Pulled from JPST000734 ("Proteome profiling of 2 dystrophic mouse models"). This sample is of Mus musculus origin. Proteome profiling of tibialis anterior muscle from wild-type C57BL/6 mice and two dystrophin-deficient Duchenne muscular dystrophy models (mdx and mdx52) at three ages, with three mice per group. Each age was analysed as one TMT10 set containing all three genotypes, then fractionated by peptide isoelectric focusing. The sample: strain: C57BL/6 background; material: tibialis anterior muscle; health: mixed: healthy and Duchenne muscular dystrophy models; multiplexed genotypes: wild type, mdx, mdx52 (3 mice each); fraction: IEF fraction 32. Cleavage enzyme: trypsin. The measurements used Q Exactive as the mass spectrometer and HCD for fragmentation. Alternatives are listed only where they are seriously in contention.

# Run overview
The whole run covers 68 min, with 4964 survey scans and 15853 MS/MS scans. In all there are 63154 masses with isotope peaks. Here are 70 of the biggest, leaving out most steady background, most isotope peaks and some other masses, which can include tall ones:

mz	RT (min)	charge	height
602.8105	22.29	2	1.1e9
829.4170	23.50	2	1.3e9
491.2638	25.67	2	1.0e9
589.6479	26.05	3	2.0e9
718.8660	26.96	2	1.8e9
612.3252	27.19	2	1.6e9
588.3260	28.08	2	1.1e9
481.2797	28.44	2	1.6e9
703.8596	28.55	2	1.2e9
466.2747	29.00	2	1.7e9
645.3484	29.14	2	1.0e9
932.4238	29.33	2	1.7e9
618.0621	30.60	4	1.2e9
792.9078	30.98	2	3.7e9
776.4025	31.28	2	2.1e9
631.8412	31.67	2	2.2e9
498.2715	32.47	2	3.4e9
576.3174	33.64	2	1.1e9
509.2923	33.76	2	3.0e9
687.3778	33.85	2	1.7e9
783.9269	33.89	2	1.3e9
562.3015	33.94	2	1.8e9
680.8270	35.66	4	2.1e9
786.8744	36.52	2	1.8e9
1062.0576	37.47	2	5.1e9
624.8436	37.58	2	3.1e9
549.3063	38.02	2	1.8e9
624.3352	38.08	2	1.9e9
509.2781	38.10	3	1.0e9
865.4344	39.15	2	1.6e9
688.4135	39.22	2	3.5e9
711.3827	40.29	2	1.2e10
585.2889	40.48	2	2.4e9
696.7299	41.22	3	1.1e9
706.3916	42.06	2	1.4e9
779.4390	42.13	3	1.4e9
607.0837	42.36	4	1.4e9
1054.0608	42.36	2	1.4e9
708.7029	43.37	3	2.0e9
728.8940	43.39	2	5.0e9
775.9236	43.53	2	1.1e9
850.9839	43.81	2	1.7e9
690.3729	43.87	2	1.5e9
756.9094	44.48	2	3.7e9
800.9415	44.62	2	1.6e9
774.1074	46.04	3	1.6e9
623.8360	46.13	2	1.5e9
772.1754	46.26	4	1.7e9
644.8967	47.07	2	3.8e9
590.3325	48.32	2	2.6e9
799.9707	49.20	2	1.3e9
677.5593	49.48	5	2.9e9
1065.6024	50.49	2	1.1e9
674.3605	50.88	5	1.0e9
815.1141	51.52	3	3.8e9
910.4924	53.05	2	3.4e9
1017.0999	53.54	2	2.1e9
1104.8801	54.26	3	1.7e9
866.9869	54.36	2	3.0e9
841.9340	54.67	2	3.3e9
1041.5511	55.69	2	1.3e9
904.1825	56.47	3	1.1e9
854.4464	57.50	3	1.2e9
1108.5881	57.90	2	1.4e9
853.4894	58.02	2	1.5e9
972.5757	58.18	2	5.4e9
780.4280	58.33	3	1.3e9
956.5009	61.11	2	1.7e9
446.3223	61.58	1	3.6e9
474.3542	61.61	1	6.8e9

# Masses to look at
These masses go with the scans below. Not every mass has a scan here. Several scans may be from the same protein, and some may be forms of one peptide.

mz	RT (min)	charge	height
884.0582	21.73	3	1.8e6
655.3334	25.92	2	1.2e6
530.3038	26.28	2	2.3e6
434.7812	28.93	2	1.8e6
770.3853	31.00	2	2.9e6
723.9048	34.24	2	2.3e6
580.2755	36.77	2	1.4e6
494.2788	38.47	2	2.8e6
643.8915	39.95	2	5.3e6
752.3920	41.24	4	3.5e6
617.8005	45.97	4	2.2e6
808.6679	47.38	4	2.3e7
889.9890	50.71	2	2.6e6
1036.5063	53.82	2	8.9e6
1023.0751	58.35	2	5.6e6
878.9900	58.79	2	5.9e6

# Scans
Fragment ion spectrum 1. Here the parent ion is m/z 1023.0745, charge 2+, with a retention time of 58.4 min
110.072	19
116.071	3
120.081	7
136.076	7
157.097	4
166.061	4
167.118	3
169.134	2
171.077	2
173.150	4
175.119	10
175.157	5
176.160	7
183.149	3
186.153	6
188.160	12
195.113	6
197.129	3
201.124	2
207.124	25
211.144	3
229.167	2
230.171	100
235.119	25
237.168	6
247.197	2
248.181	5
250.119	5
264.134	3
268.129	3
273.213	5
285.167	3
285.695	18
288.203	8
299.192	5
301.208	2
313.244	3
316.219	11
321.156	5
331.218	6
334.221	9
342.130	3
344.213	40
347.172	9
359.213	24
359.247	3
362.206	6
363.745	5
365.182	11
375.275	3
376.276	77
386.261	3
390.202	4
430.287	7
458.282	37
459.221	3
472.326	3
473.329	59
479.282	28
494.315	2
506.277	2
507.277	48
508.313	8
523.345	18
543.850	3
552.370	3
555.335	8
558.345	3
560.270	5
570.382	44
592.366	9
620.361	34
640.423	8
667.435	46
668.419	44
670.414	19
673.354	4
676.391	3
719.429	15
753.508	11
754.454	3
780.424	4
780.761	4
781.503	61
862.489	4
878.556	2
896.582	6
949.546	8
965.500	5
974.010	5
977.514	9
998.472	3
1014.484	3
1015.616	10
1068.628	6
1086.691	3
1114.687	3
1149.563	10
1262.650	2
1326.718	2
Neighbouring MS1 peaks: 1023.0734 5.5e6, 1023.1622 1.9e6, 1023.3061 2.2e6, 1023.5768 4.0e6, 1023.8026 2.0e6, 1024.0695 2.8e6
Rank 1: (tmt)-NYIVE(me)DGDIIFFK(tmt) (good, 90%)
From: Obg-like ATPase 1 (Ola1, Q9CZ30)
Fragment assignments: {"y1": 376.276, "y2": 523.345, "y3": 670.414, "y5": 896.582, "y7": 1068.628, "y9": 1326.718, "b1": 344.213, "b2": 507.277, "b3": 620.361, "b4": 719.429, "b5": 862.489, "b6": 977.514, "b8": 1149.563, "b9": 1262.650, "y1-NH3": 359.247, "a1": 316.219, "a2": 479.282, "a3": 592.366, "imm F": 120.081, "imm Y": 136.076, "intact tag": 230.171}

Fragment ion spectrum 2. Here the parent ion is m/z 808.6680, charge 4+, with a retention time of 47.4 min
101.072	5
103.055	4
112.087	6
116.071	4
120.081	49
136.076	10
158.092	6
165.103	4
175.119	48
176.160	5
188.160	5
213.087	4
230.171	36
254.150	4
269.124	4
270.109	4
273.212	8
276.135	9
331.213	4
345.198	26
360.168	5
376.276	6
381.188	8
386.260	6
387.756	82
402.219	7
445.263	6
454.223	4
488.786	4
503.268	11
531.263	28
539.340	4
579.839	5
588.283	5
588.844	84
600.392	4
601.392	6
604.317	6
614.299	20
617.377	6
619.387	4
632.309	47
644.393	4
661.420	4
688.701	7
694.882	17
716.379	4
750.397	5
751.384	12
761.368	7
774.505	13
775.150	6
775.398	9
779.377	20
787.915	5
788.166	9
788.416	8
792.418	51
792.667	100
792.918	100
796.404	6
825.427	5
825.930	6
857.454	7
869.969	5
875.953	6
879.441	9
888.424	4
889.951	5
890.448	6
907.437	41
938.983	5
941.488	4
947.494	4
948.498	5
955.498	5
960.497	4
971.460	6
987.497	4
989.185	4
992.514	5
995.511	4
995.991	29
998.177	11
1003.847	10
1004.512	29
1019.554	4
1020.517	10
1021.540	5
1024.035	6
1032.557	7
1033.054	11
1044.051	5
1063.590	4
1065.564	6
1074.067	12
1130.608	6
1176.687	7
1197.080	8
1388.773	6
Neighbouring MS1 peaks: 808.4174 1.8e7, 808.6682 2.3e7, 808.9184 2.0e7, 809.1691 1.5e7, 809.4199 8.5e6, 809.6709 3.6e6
Rank 1: (tmt)-DGETFQLM(ox)GLYGREPDLSSDIK(tmt)ER isolated at M+1 (firm, 99%)
From: Major urinary protein 11 (Mup11, P04938) (or a close relative)
Fragment assignments: {"y1": 175.119, "y3": 661.420, "y3^2": 331.213, "y4": 774.505, "y4^2": 387.756, "y6^2": 488.786, "y7": 1063.590, "y8": 1176.687, "y8^2": 588.844, "y10": 1388.773, "y10^2": 694.882, "y14^2": 947.494, "y16^2": 1032.557, "y16^3": 688.701, "b1": 345.198, "b2": 402.219, "b3": 531.263, "b4": 632.309, "b5": 779.377, "b6": 907.437, "b7": 1020.517, "y1-NH3": 158.092, "y3-NH3": 644.393, "y8-H2O^2": 579.839, "y11-H2O^2": 750.397, "y13-NH3^2": 857.454, "y14-NH3^2": 938.983, "y16-NH3^2": 1024.035, "b4-H2O": 614.299, "b5-H2O": 761.368, "a3": 503.268, "a4": 604.317, "a5": 751.384, "a6": 879.441, "precursor-CH4SO^4": 792.418, "int(PD)": 213.087, "int(FQ)": 276.135, "int(IK(tmt)E)": 600.392, "imm Q": 101.072, "imm R-NH3": 112.087, "imm F": 120.081, "imm Y": 136.076, "intact tag": 230.171, "int(IK(tmt)E)+i": 601.392, "precursor-CH4SO^4+i": 792.667, "precursor-CH4SO^4+2i": 792.918, "y16^2+i": 1033.054}

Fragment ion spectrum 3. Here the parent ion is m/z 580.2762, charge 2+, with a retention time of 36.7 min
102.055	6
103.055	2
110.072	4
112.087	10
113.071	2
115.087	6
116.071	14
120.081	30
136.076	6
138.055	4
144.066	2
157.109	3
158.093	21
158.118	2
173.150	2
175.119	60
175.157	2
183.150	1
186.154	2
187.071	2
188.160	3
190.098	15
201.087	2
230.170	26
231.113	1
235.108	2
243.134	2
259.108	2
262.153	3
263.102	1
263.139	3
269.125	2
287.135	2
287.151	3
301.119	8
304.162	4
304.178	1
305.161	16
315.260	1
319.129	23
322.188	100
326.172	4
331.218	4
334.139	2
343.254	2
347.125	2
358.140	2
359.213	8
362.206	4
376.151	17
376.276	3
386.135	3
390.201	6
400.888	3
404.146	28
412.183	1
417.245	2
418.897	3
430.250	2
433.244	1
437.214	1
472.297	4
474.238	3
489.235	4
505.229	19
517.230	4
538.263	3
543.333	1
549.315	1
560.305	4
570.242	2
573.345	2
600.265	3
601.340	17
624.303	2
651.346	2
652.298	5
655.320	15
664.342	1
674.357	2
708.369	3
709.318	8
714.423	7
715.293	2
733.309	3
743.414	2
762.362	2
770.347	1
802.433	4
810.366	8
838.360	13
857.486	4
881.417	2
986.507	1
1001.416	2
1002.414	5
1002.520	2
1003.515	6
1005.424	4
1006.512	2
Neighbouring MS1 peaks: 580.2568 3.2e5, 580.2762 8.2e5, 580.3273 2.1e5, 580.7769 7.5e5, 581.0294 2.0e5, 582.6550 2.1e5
Rank 1: (tmt)-C(cam)DFGEFR (firm, 98%)
From: Diacylglycerol kinase epsilon (Dgke, Q9R1C6)
Fragment assignments: {"y1": 175.119, "y2": 322.188, "y5": 655.320, "y6": 770.347, "b1": 390.201, "b2": 505.229, "b3": 652.298, "b4": 709.318, "b5": 838.360, "y1-H2O": 157.109, "y1-NH3": 158.093, "y2-H2O": 304.178, "y2-NH3": 305.161, "a1": 362.206, "a3": 624.303, "a5": 810.366, "int(GE)": 187.071, "int(DF-CO)": 235.108, "int(DF)": 263.102, "int(FGE)": 334.139, "imm E": 102.055, "imm R-NH3": 112.087, "imm F": 120.081, "intact tag": 230.170}

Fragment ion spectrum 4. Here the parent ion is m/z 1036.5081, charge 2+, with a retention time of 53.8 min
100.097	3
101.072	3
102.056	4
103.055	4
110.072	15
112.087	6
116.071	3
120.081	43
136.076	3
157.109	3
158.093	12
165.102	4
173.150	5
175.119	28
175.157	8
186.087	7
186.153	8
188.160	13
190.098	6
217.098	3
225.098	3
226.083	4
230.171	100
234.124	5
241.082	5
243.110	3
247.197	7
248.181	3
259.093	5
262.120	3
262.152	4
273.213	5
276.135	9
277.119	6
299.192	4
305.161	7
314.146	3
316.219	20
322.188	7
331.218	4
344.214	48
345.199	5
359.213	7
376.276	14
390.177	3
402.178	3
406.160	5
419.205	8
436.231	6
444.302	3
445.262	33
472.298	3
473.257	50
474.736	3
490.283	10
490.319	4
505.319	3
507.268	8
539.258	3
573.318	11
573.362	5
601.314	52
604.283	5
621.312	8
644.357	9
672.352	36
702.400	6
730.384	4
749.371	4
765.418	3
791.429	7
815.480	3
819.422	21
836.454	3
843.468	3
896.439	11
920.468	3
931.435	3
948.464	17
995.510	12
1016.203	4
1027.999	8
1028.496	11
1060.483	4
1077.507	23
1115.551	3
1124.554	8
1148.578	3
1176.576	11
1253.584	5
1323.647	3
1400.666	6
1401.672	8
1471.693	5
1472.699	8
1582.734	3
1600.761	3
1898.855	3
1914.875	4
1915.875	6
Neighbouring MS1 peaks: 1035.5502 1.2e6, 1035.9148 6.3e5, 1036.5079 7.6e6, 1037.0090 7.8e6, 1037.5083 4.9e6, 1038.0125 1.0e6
Rank 1: (tmt)-NEQAFEEVFQNANFR (firm, 99%)
From: Replication protein A 70 kDa DNA-binding subunit (Rpa1, Q8VEE4)
Fragment assignments: {"y1": 175.119, "y2": 322.188, "y3": 436.231, "y4": 507.268, "y5": 621.312, "y6": 749.371, "y7": 896.439, "y8": 995.510, "y9": 1124.554, "y10": 1253.584, "y11": 1400.666, "y12": 1471.693, "b1": 344.214, "b2": 473.257, "b3": 601.314, "b4": 672.352, "b5": 819.422, "b6": 948.464, "b7": 1077.507, "b8": 1176.576, "b9": 1323.647, "y1-H2O": 157.109, "y1-NH3": 158.093, "y2-NH3": 305.161, "y3-NH3": 419.205, "y5-NH3": 604.283, "y13-NH3": 1582.734, "b6-NH3": 931.435, "b7-NH3": 1060.483, "a1": 316.219, "a2": 445.262, "a3": 573.318, "a4": 644.357, "a5": 791.429, "a6": 920.468, "a8": 1148.578, "precursor-NH3^2": 1027.999, "int(NA)": 186.087, "int(NF-CO)": 234.124, "int(EE-H2O)": 241.082, "int(QN)": 243.110, "int(EE)": 259.093, "int(NF)": 262.120, "int(FQ)": 276.135, "int(FE)": 277.119, "int(QNA)": 314.146, "int(FQN)": 390.177, "int(FEE)": 406.160, "imm Q": 101.072, "imm E": 102.056, "imm R-NH3": 112.087, "imm F": 120.081, "intact tag": 230.171, "precursor-NH3^2+i": 1028.496, "y11+i": 1401.672, "y12+i": 1472.699}

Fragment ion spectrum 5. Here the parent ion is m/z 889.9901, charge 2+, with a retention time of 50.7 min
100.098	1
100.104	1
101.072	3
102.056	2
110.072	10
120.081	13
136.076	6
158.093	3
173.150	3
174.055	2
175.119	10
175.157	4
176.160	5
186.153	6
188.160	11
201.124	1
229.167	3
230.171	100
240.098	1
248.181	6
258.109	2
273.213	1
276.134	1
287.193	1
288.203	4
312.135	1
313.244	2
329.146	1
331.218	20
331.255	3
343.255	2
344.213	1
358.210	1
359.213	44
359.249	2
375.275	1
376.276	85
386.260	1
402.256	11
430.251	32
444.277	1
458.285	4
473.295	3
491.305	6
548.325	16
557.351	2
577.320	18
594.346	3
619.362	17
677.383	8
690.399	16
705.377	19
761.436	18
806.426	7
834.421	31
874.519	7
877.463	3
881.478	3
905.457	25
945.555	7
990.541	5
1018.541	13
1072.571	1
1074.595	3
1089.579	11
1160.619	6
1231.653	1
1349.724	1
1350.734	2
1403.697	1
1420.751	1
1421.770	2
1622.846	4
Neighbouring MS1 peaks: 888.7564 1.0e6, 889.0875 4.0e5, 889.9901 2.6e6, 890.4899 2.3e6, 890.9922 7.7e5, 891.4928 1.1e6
Rank 1: (tmt)-EAFQEALAAAGDK(tmt) (firm, 99%)
From: Thioredoxin (Txn, P10639)
Fragment assignments: {"y1": 376.276, "y2": 491.305, "y3": 548.325, "y4": 619.362, "y5": 690.399, "y6": 761.436, "y7": 874.519, "y8": 945.555, "y9": 1074.595, "y11": 1349.724, "b1": 359.213, "b2": 430.251, "b3": 577.320, "b4": 705.377, "b5": 834.421, "b6": 905.457, "b7": 1018.541, "b8": 1089.579, "b9": 1160.619, "b10": 1231.653, "b12": 1403.697, "y1-NH3": 359.249, "y2-H2O": 473.295, "a1": 331.218, "a2": 402.256, "a4": 677.383, "a5": 806.426, "a6": 877.463, "a7": 990.541, "precursor-NH3^2": 881.478, "int(QE-H2O)": 240.098, "int(QE)": 258.109, "int(FQ)": 276.134, "int(QEA)": 329.146, "imm Q": 101.072, "imm E": 102.056, "imm F": 120.081, "intact tag": 230.171}

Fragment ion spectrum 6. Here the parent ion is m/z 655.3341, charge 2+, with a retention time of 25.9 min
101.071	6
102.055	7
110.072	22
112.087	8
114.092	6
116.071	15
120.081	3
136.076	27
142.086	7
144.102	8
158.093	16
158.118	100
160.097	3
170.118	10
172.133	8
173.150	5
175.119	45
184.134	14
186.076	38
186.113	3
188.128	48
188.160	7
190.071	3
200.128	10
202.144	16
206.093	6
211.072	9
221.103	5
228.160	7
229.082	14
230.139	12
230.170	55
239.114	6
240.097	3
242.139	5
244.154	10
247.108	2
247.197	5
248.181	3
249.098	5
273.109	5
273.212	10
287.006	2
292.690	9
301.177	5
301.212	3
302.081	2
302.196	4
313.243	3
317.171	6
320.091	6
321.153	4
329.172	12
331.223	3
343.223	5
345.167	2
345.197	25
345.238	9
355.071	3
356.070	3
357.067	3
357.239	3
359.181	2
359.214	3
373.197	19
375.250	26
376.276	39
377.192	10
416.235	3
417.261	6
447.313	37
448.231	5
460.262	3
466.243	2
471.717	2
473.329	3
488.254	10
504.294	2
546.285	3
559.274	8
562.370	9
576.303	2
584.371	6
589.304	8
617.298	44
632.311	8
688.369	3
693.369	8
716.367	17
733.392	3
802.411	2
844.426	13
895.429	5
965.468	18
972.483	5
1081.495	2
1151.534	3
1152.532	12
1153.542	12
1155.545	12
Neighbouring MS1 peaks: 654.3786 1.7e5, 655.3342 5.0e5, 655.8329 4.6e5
Rank 1: (tmt)-DE(me)EVQQYR (good, 85%)
From: Syncoilin (Sync, Q9EPM5)
Fragment assignments: {"y1": 175.119, "y3": 466.243, "y5": 693.369, "y7": 965.468, "b1": 345.197, "b2": 488.254, "b3": 617.298, "b4": 716.367, "b5": 844.426, "b6": 972.483, "y1-NH3": 158.093, "y2-NH3": 321.153, "y3-H2O": 448.231, "a2": 460.262, "a3": 589.304, "a4": 688.369, "imm Q": 101.071, "imm E": 102.055, "imm R-NH3": 112.087, "imm Y": 136.076, "intact tag": 230.170}

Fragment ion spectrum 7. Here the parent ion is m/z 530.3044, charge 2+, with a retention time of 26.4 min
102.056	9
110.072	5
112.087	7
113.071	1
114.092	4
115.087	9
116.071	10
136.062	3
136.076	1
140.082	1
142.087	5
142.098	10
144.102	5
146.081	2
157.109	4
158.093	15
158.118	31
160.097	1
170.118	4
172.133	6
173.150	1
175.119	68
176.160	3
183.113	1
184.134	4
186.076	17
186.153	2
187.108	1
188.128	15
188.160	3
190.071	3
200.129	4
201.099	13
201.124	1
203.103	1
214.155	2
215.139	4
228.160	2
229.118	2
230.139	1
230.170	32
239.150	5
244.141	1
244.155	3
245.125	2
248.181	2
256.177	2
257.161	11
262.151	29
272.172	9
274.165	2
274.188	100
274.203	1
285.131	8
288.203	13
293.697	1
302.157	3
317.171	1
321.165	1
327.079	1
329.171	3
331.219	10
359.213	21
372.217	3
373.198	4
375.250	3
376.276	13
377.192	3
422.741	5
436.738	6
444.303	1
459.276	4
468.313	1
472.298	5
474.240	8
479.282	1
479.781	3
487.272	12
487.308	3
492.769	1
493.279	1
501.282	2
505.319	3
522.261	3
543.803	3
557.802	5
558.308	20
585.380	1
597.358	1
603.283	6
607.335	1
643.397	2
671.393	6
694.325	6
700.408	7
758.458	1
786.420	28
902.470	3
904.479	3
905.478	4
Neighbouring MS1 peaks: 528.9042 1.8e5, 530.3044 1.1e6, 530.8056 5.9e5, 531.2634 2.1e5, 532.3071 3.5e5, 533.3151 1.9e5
Rank 1: (tmt)-EQALDVR (good, 95%)
From: Unconventional myosin-VIIa (Myo7a, P97479)
Fragment assignments: {"y1": 175.119, "y2": 274.188, "b1": 359.213, "b2": 487.272, "b3": 558.308, "b4": 671.393, "b5": 786.420, "y1-H2O": 157.109, "y1-NH3": 158.093, "y2-H2O": 256.177, "y2-NH3": 257.161, "a1": 331.219, "a2": 459.276, "a4": 643.397, "int(LD-CO)": 201.124, "int(LD)": 229.118, "imm E": 102.056, "imm R-NH3": 112.087, "intact tag": 230.170}

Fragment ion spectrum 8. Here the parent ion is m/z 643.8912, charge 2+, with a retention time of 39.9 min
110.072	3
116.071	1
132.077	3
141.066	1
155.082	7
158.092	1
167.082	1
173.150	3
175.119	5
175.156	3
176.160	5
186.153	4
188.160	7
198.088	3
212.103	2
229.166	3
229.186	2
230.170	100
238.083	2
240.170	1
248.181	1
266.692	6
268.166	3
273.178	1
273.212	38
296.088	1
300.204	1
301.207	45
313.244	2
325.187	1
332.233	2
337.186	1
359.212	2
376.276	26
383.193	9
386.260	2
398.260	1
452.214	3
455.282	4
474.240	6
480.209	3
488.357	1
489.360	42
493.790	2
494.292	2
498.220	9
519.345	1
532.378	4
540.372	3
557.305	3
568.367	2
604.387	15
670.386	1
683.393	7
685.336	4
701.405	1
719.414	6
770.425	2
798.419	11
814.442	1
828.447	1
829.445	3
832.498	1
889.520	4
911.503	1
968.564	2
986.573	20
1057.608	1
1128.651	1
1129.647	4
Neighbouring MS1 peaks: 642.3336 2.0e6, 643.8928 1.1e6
Rank 1: (tmt)-APGIDDIK(tmt) (firm, 99%)
From: Serine/threonine-protein kinase WNK1 (Wnk1, P83741)
Fragment assignments: {"y1": 376.276, "y2": 489.360, "y3": 604.387, "y4": 719.414, "y5": 832.498, "y6": 889.520, "y7": 986.573, "y7^2": 493.790, "b1": 301.207, "b2": 398.260, "b3": 455.282, "b4": 568.367, "b5": 683.393, "b6": 798.419, "b7": 911.503, "y4-H2O": 701.405, "y7-H2O": 968.564, "a1": 273.212, "a4": 540.372, "a6": 770.425, "int(PG)": 155.082, "int(PGI)": 268.166, "int(PGID)": 383.193, "int(PGIDD)": 498.220, "intact tag": 230.170, "y7^2+i": 494.292}

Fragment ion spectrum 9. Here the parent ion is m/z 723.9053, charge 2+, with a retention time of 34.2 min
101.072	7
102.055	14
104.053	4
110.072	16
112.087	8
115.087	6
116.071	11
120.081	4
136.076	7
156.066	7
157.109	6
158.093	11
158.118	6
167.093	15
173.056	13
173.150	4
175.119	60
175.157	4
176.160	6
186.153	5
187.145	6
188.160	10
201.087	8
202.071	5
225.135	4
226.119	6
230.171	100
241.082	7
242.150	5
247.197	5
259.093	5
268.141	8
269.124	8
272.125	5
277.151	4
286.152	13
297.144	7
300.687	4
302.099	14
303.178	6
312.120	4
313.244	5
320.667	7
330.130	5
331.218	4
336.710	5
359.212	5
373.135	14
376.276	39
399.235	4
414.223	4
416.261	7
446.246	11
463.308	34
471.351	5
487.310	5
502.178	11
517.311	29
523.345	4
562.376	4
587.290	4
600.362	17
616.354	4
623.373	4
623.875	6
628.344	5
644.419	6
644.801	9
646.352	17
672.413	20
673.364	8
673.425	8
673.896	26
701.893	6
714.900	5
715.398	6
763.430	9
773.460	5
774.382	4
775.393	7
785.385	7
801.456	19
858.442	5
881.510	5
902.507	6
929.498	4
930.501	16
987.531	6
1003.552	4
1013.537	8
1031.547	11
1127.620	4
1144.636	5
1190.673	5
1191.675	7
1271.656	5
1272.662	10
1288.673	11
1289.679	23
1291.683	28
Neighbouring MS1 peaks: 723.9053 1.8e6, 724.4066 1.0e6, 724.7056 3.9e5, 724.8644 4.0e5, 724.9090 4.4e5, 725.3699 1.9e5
Rank 1: (tmt)-TLK(succ)EETLQR (good, 90%)
From: Beta-taxilin (Txlnb, Q8VBT1)
Fragment assignments: {"y1": 175.119, "y2": 303.178, "y3": 416.261, "y4": 517.311, "y5": 646.352, "y6": 775.393, "b1": 331.218, "b3": 672.413, "b4": 801.456, "b5": 930.501, "b6": 1031.547, "b7": 1144.636, "y1-H2O": 157.109, "y1-NH3": 158.093, "y2-NH3": 286.152, "y3-NH3": 399.235, "y5-H2O": 628.344, "b6-H2O": 1013.537, "a3": 644.419, "a4": 773.460, "a5": 902.507, "a6": 1003.552, "precursor-H2O^2": 714.900, "precursor-NH3^2": 715.398, "imm Q": 101.072, "imm E": 102.055, "imm R-NH3": 112.087, "intact tag": 230.171}

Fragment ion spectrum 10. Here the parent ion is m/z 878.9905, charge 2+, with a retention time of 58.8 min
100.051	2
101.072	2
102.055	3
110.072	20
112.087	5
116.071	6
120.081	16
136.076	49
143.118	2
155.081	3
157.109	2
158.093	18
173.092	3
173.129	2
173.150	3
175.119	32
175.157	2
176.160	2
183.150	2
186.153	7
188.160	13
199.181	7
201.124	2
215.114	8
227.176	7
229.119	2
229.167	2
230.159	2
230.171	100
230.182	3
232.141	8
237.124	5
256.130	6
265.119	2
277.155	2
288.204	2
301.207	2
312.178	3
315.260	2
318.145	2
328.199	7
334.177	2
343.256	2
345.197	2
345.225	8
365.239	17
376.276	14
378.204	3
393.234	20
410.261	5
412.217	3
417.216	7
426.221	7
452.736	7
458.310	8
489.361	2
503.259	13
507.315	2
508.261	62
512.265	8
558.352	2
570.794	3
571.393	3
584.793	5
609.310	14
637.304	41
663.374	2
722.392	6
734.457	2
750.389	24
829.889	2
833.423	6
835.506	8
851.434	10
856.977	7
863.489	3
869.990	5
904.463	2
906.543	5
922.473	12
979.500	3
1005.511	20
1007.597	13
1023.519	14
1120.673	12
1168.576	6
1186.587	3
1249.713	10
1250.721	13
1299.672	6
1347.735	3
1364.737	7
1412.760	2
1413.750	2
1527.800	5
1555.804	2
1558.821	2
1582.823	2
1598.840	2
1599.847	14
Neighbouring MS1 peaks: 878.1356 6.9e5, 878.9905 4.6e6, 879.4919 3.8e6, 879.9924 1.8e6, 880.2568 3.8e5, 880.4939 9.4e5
Rank 1: (tmt)-YDEITATYLLLGR (firm, 99%)
From: MAP/microtubule affinity-regulating kinase 3 (Mark3, Q03141)
Fragment assignments: {"y1": 175.119, "y2": 232.141, "y3": 345.225, "y4": 458.310, "y5": 571.393, "y6": 734.457, "y7": 835.506, "y8": 906.543, "y9": 1007.597, "y10": 1120.673, "y11": 1249.713, "y12": 1364.737, "b1": 393.234, "b2": 508.261, "b3": 637.304, "b4": 750.389, "b5": 851.434, "b6": 922.473, "b7": 1023.519, "b8": 1186.587, "b9": 1299.672, "b10": 1412.760, "y1-H2O": 157.109, "y1-NH3": 158.093, "y2-NH3": 215.114, "y3-NH3": 328.199, "b5-H2O": 833.423, "b6-H2O": 904.463, "b7-H2O": 1005.511, "b8-H2O": 1168.576, "a1": 365.239, "a3": 609.310, "a4": 722.392, "precursor-H2O^2": 869.990, "int(TA-H2O)": 155.081, "int(TA)": 173.092, "int(LL-CO)": 199.181, "int(LL)": 227.176, "int(TY-CO)": 237.124, "int(TY)": 265.119, "int(YL)": 277.155, "int(TYL)": 378.204, "imm E": 102.055, "imm R-NH3": 112.087, "imm Y": 136.076, "intact tag": 230.171, "y11+i": 1250.721}

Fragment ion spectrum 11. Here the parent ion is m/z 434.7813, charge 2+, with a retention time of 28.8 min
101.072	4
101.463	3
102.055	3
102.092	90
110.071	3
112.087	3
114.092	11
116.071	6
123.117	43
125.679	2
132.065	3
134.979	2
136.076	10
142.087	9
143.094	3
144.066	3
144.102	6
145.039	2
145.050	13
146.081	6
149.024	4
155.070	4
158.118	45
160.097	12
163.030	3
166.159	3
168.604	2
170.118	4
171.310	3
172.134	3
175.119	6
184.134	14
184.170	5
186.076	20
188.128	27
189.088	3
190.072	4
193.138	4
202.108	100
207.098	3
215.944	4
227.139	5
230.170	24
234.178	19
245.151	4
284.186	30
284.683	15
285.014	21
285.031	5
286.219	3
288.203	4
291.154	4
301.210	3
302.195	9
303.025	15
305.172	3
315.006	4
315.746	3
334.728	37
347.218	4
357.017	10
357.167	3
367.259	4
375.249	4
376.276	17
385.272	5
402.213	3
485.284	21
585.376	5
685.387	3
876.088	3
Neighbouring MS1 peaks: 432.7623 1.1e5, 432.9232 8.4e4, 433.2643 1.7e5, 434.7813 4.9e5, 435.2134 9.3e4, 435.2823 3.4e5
Rank 1: no peptide assigned

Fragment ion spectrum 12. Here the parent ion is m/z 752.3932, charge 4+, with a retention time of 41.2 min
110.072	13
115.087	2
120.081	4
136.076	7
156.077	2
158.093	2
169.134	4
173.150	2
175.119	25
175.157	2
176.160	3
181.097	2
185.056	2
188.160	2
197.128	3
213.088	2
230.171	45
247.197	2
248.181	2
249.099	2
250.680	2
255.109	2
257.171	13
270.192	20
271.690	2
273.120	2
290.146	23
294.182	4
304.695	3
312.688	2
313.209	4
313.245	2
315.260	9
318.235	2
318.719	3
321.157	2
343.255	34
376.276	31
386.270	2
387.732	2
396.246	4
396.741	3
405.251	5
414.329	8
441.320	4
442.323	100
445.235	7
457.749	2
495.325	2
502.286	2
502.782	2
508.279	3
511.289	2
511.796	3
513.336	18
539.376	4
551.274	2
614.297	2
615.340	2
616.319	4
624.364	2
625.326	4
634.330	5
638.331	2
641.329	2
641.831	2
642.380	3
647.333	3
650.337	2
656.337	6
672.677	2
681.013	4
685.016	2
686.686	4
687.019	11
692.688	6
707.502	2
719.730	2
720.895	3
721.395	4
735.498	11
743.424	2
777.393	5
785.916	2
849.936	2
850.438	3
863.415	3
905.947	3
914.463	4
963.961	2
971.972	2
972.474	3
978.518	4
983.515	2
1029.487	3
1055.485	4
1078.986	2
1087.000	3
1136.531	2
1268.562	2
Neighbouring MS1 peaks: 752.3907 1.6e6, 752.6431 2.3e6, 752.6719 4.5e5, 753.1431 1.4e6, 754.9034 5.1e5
Rank 1: (tmt)-LVPPVVDDDEEEERQIGNTEHK(tmt) (firm, 99%)
From: Sister chromatid cohesion protein PDS5 homolog B (Pds5b, Q4VA53)
Fragment assignments: {"y1": 376.276, "y2": 513.336, "y2^2": 257.171, "y3": 642.380, "y4": 743.424, "y6^2": 457.749, "y10^2": 720.895, "y12^2": 849.936, "y13^2": 914.463, "y14^2": 971.972, "y15^2": 1029.487, "y16^2": 1087.000, "y17^2": 1136.531, "b1": 343.255, "b2": 442.323, "b3": 539.376, "b5": 735.498, "y2-H2O": 495.325, "y3-H2O": 624.364, "y3-H2O^2": 312.688, "y13-NH3^2": 905.947, "a1": 315.260, "a2": 414.329, "a5": 707.502, "int(VP-CO)": 169.134, "int(VP)": 197.128, "int(GNT-H2O)": 255.109, "int(GNT)": 273.120, "int(VPP)": 294.182, "int(PPVVD)": 508.279, "imm H": 110.072, "intact tag": 230.171, "y10^2+i": 721.395, "y12^2+i": 850.438, "y14^2+i": 972.474}

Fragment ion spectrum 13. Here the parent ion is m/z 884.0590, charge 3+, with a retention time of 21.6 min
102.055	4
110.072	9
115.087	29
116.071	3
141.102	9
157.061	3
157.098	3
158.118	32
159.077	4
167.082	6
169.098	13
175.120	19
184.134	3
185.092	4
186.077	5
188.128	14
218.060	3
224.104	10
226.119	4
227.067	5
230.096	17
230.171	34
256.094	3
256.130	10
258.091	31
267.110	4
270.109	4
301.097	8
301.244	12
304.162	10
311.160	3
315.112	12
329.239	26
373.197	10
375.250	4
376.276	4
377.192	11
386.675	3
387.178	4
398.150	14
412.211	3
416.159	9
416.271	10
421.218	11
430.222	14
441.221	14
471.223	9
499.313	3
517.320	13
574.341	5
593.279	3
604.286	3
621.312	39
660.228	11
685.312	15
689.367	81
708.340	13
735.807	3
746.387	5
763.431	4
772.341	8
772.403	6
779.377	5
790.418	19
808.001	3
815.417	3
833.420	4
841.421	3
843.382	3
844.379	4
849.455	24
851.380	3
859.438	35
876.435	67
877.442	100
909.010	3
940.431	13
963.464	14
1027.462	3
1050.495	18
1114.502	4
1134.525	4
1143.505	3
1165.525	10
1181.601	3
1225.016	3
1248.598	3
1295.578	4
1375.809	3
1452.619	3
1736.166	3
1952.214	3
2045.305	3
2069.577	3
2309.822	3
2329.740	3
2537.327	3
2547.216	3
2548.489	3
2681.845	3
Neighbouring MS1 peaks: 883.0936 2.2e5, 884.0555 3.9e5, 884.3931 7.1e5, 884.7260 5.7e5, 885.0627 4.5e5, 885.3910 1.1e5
Rank 1: (tmt)-VSTGDTSPC(cam)GTEDSSPASPM(ox)HER (firm, 99%)
From: Uncharacterized protein KIAA0930 homolog (Q3UE31)
Fragment assignments: {"y1": 175.120, "y2": 304.162, "y3": 441.221, "y5": 685.312, "y6": 772.341, "y6^2": 386.675, "y7": 843.382, "y8": 940.431, "y9": 1027.462, "y10": 1114.502, "b1": 329.239, "b2": 416.271, "b3": 517.320, "b4": 574.341, "b5": 689.367, "b6": 790.418, "b7": 877.442, "b9": 1134.525, "y5-CH4SO": 621.312, "y6-CH4SO": 708.340, "y7-CH4SO": 779.377, "y8-CH4SO": 876.435, "y9-CH4SO": 963.464, "y10-CH4SO": 1050.495, "y11-CH4SO": 1165.525, "b3-H2O": 499.313, "b6-H2O": 772.403, "b7-H2O": 859.438, "a1": 301.244, "a7": 849.455, "int(SPA)": 256.130, "int(PC(cam)G)": 315.112, "int(PC(cam)GT)": 416.159, "int(PC(cam)GTED)": 660.228, "imm E": 102.055, "imm H": 110.072, "intact tag": 230.171}

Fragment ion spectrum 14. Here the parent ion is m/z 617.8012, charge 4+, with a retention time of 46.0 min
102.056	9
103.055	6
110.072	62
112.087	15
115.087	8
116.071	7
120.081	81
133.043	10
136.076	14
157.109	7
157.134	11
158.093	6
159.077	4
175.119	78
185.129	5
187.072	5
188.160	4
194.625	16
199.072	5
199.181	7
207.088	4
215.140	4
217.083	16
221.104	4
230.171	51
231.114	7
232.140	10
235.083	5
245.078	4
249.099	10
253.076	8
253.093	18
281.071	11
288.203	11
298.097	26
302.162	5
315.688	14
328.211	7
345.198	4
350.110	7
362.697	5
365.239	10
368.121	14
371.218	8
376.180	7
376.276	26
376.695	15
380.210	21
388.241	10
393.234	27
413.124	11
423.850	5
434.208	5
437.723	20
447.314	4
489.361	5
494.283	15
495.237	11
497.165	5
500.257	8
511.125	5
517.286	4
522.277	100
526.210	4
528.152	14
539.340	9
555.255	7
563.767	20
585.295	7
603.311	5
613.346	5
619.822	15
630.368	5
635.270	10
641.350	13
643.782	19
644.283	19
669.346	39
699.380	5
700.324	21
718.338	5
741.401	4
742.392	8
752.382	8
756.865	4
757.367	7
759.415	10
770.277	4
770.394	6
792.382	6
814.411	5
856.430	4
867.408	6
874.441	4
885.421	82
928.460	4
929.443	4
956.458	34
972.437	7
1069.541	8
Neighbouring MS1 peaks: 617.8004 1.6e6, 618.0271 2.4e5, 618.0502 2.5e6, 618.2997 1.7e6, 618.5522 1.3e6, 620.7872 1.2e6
Rank 1: (tmt)-YEFTDALLC(cam)HDDELEGRR (firm, 99%)
From: Prolyl 3-hydroxylase OGFOD1 (Ogfod1, Q3U0K8)
Fragment assignments: {"y1": 175.119, "y3": 388.241, "y3^2": 194.625, "y4": 517.286, "y5": 630.368, "y5^2": 315.688, "y6": 759.415, "y6^2": 380.210, "y7": 874.441, "y7^2": 437.723, "y8^2": 495.237, "y9^2": 563.767, "y9^3": 376.180, "y10^2": 643.782, "y11^2": 700.324, "y12^2": 756.865, "y13^2": 792.382, "b1": 393.234, "b2": 522.277, "b3": 669.346, "b4": 770.394, "b5": 885.421, "b6": 956.458, "b7": 1069.541, "y1-H2O": 157.109, "y1-NH3": 158.093, "y3-NH3": 371.218, "y4-NH3": 500.257, "y5-NH3": 613.346, "y6-H2O": 741.401, "y6-NH3": 742.392, "y7-H2O": 856.430, "y8-NH3": 972.437, "y9-NH3^2": 555.255, "y10-NH3^2": 635.270, "b4-H2O": 752.382, "b5-H2O": 867.408, "a1": 365.239, "a2": 494.283, "a3": 641.350, "a6": 928.460, "int(AL-CO)": 157.134, "int(DA-CO)": 159.077, "int(AL)": 185.129, "int(DA)": 187.072, "int(TD-H2O)": 199.072, "int(TD)": 217.083, "int(DE)": 245.078, "int(HD)": 253.093, "int(C(cam)H)": 298.097, "int(HDD)": 368.121, "int(C(cam)HD)": 413.124, "int(HDDE)": 497.165, "int(LC(cam)HD)": 526.210, "int(C(cam)HDD)": 528.152, "imm E": 102.056, "imm H": 110.072, "imm R-NH3": 112.087, "imm F": 120.081, "imm C(cam)": 133.043, "imm Y": 136.076, "intact tag": 230.171, "y10^2+i": 644.283, "y12^2+i": 757.367}

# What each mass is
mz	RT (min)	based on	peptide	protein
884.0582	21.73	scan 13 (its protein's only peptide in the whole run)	(tmt)-VSTGDTSPC(cam)GTEDSSPASPM(ox)HER	Uncharacterized protein KIAA0930 homolog (Q3UE31) (rests on one peptide)
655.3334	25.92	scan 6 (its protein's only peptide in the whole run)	(tmt)-DE(me)EVQQYR	Sync (rests on one peptide)
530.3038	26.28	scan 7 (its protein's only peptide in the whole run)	(tmt)-EQALDVR	Myo7a (rests on one peptide)
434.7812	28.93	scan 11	not assigned	-
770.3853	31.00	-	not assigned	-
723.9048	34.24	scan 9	(tmt)-TLK(succ)EETLQR	Txlnb
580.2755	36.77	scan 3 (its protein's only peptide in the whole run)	(tmt)-C(cam)DFGEFR	Dgke (rests on one peptide)
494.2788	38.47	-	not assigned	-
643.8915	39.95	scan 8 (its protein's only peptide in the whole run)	(tmt)-APGIDDIK(tmt)	Wnk1 (rests on one peptide)
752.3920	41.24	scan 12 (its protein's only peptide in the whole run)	(tmt)-LVPPVVDDDEEEERQIGNTEHK(tmt)	Pds5b (rests on one peptide)
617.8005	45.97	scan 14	(tmt)-YEFTDALLC(cam)HDDELEGRR	Ogfod1
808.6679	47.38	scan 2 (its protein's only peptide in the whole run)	(tmt)-DGETFQLM(ox)GLYGREPDLSSDIK(tmt)ER isolated at M+1	Mup11 (or a close relative) (rests on one peptide)
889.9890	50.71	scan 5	(tmt)-EAFQEALAAAGDK(tmt)	Txn
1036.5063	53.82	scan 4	(tmt)-NEQAFEEVFQNANFR	Rpa1
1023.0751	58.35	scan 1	(tmt)-NYIVE(me)DGDIIFFK(tmt)	Ola1
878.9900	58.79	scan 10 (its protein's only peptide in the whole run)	(tmt)-YDEITATYLLLGR	Mark3 (rests on one peptide)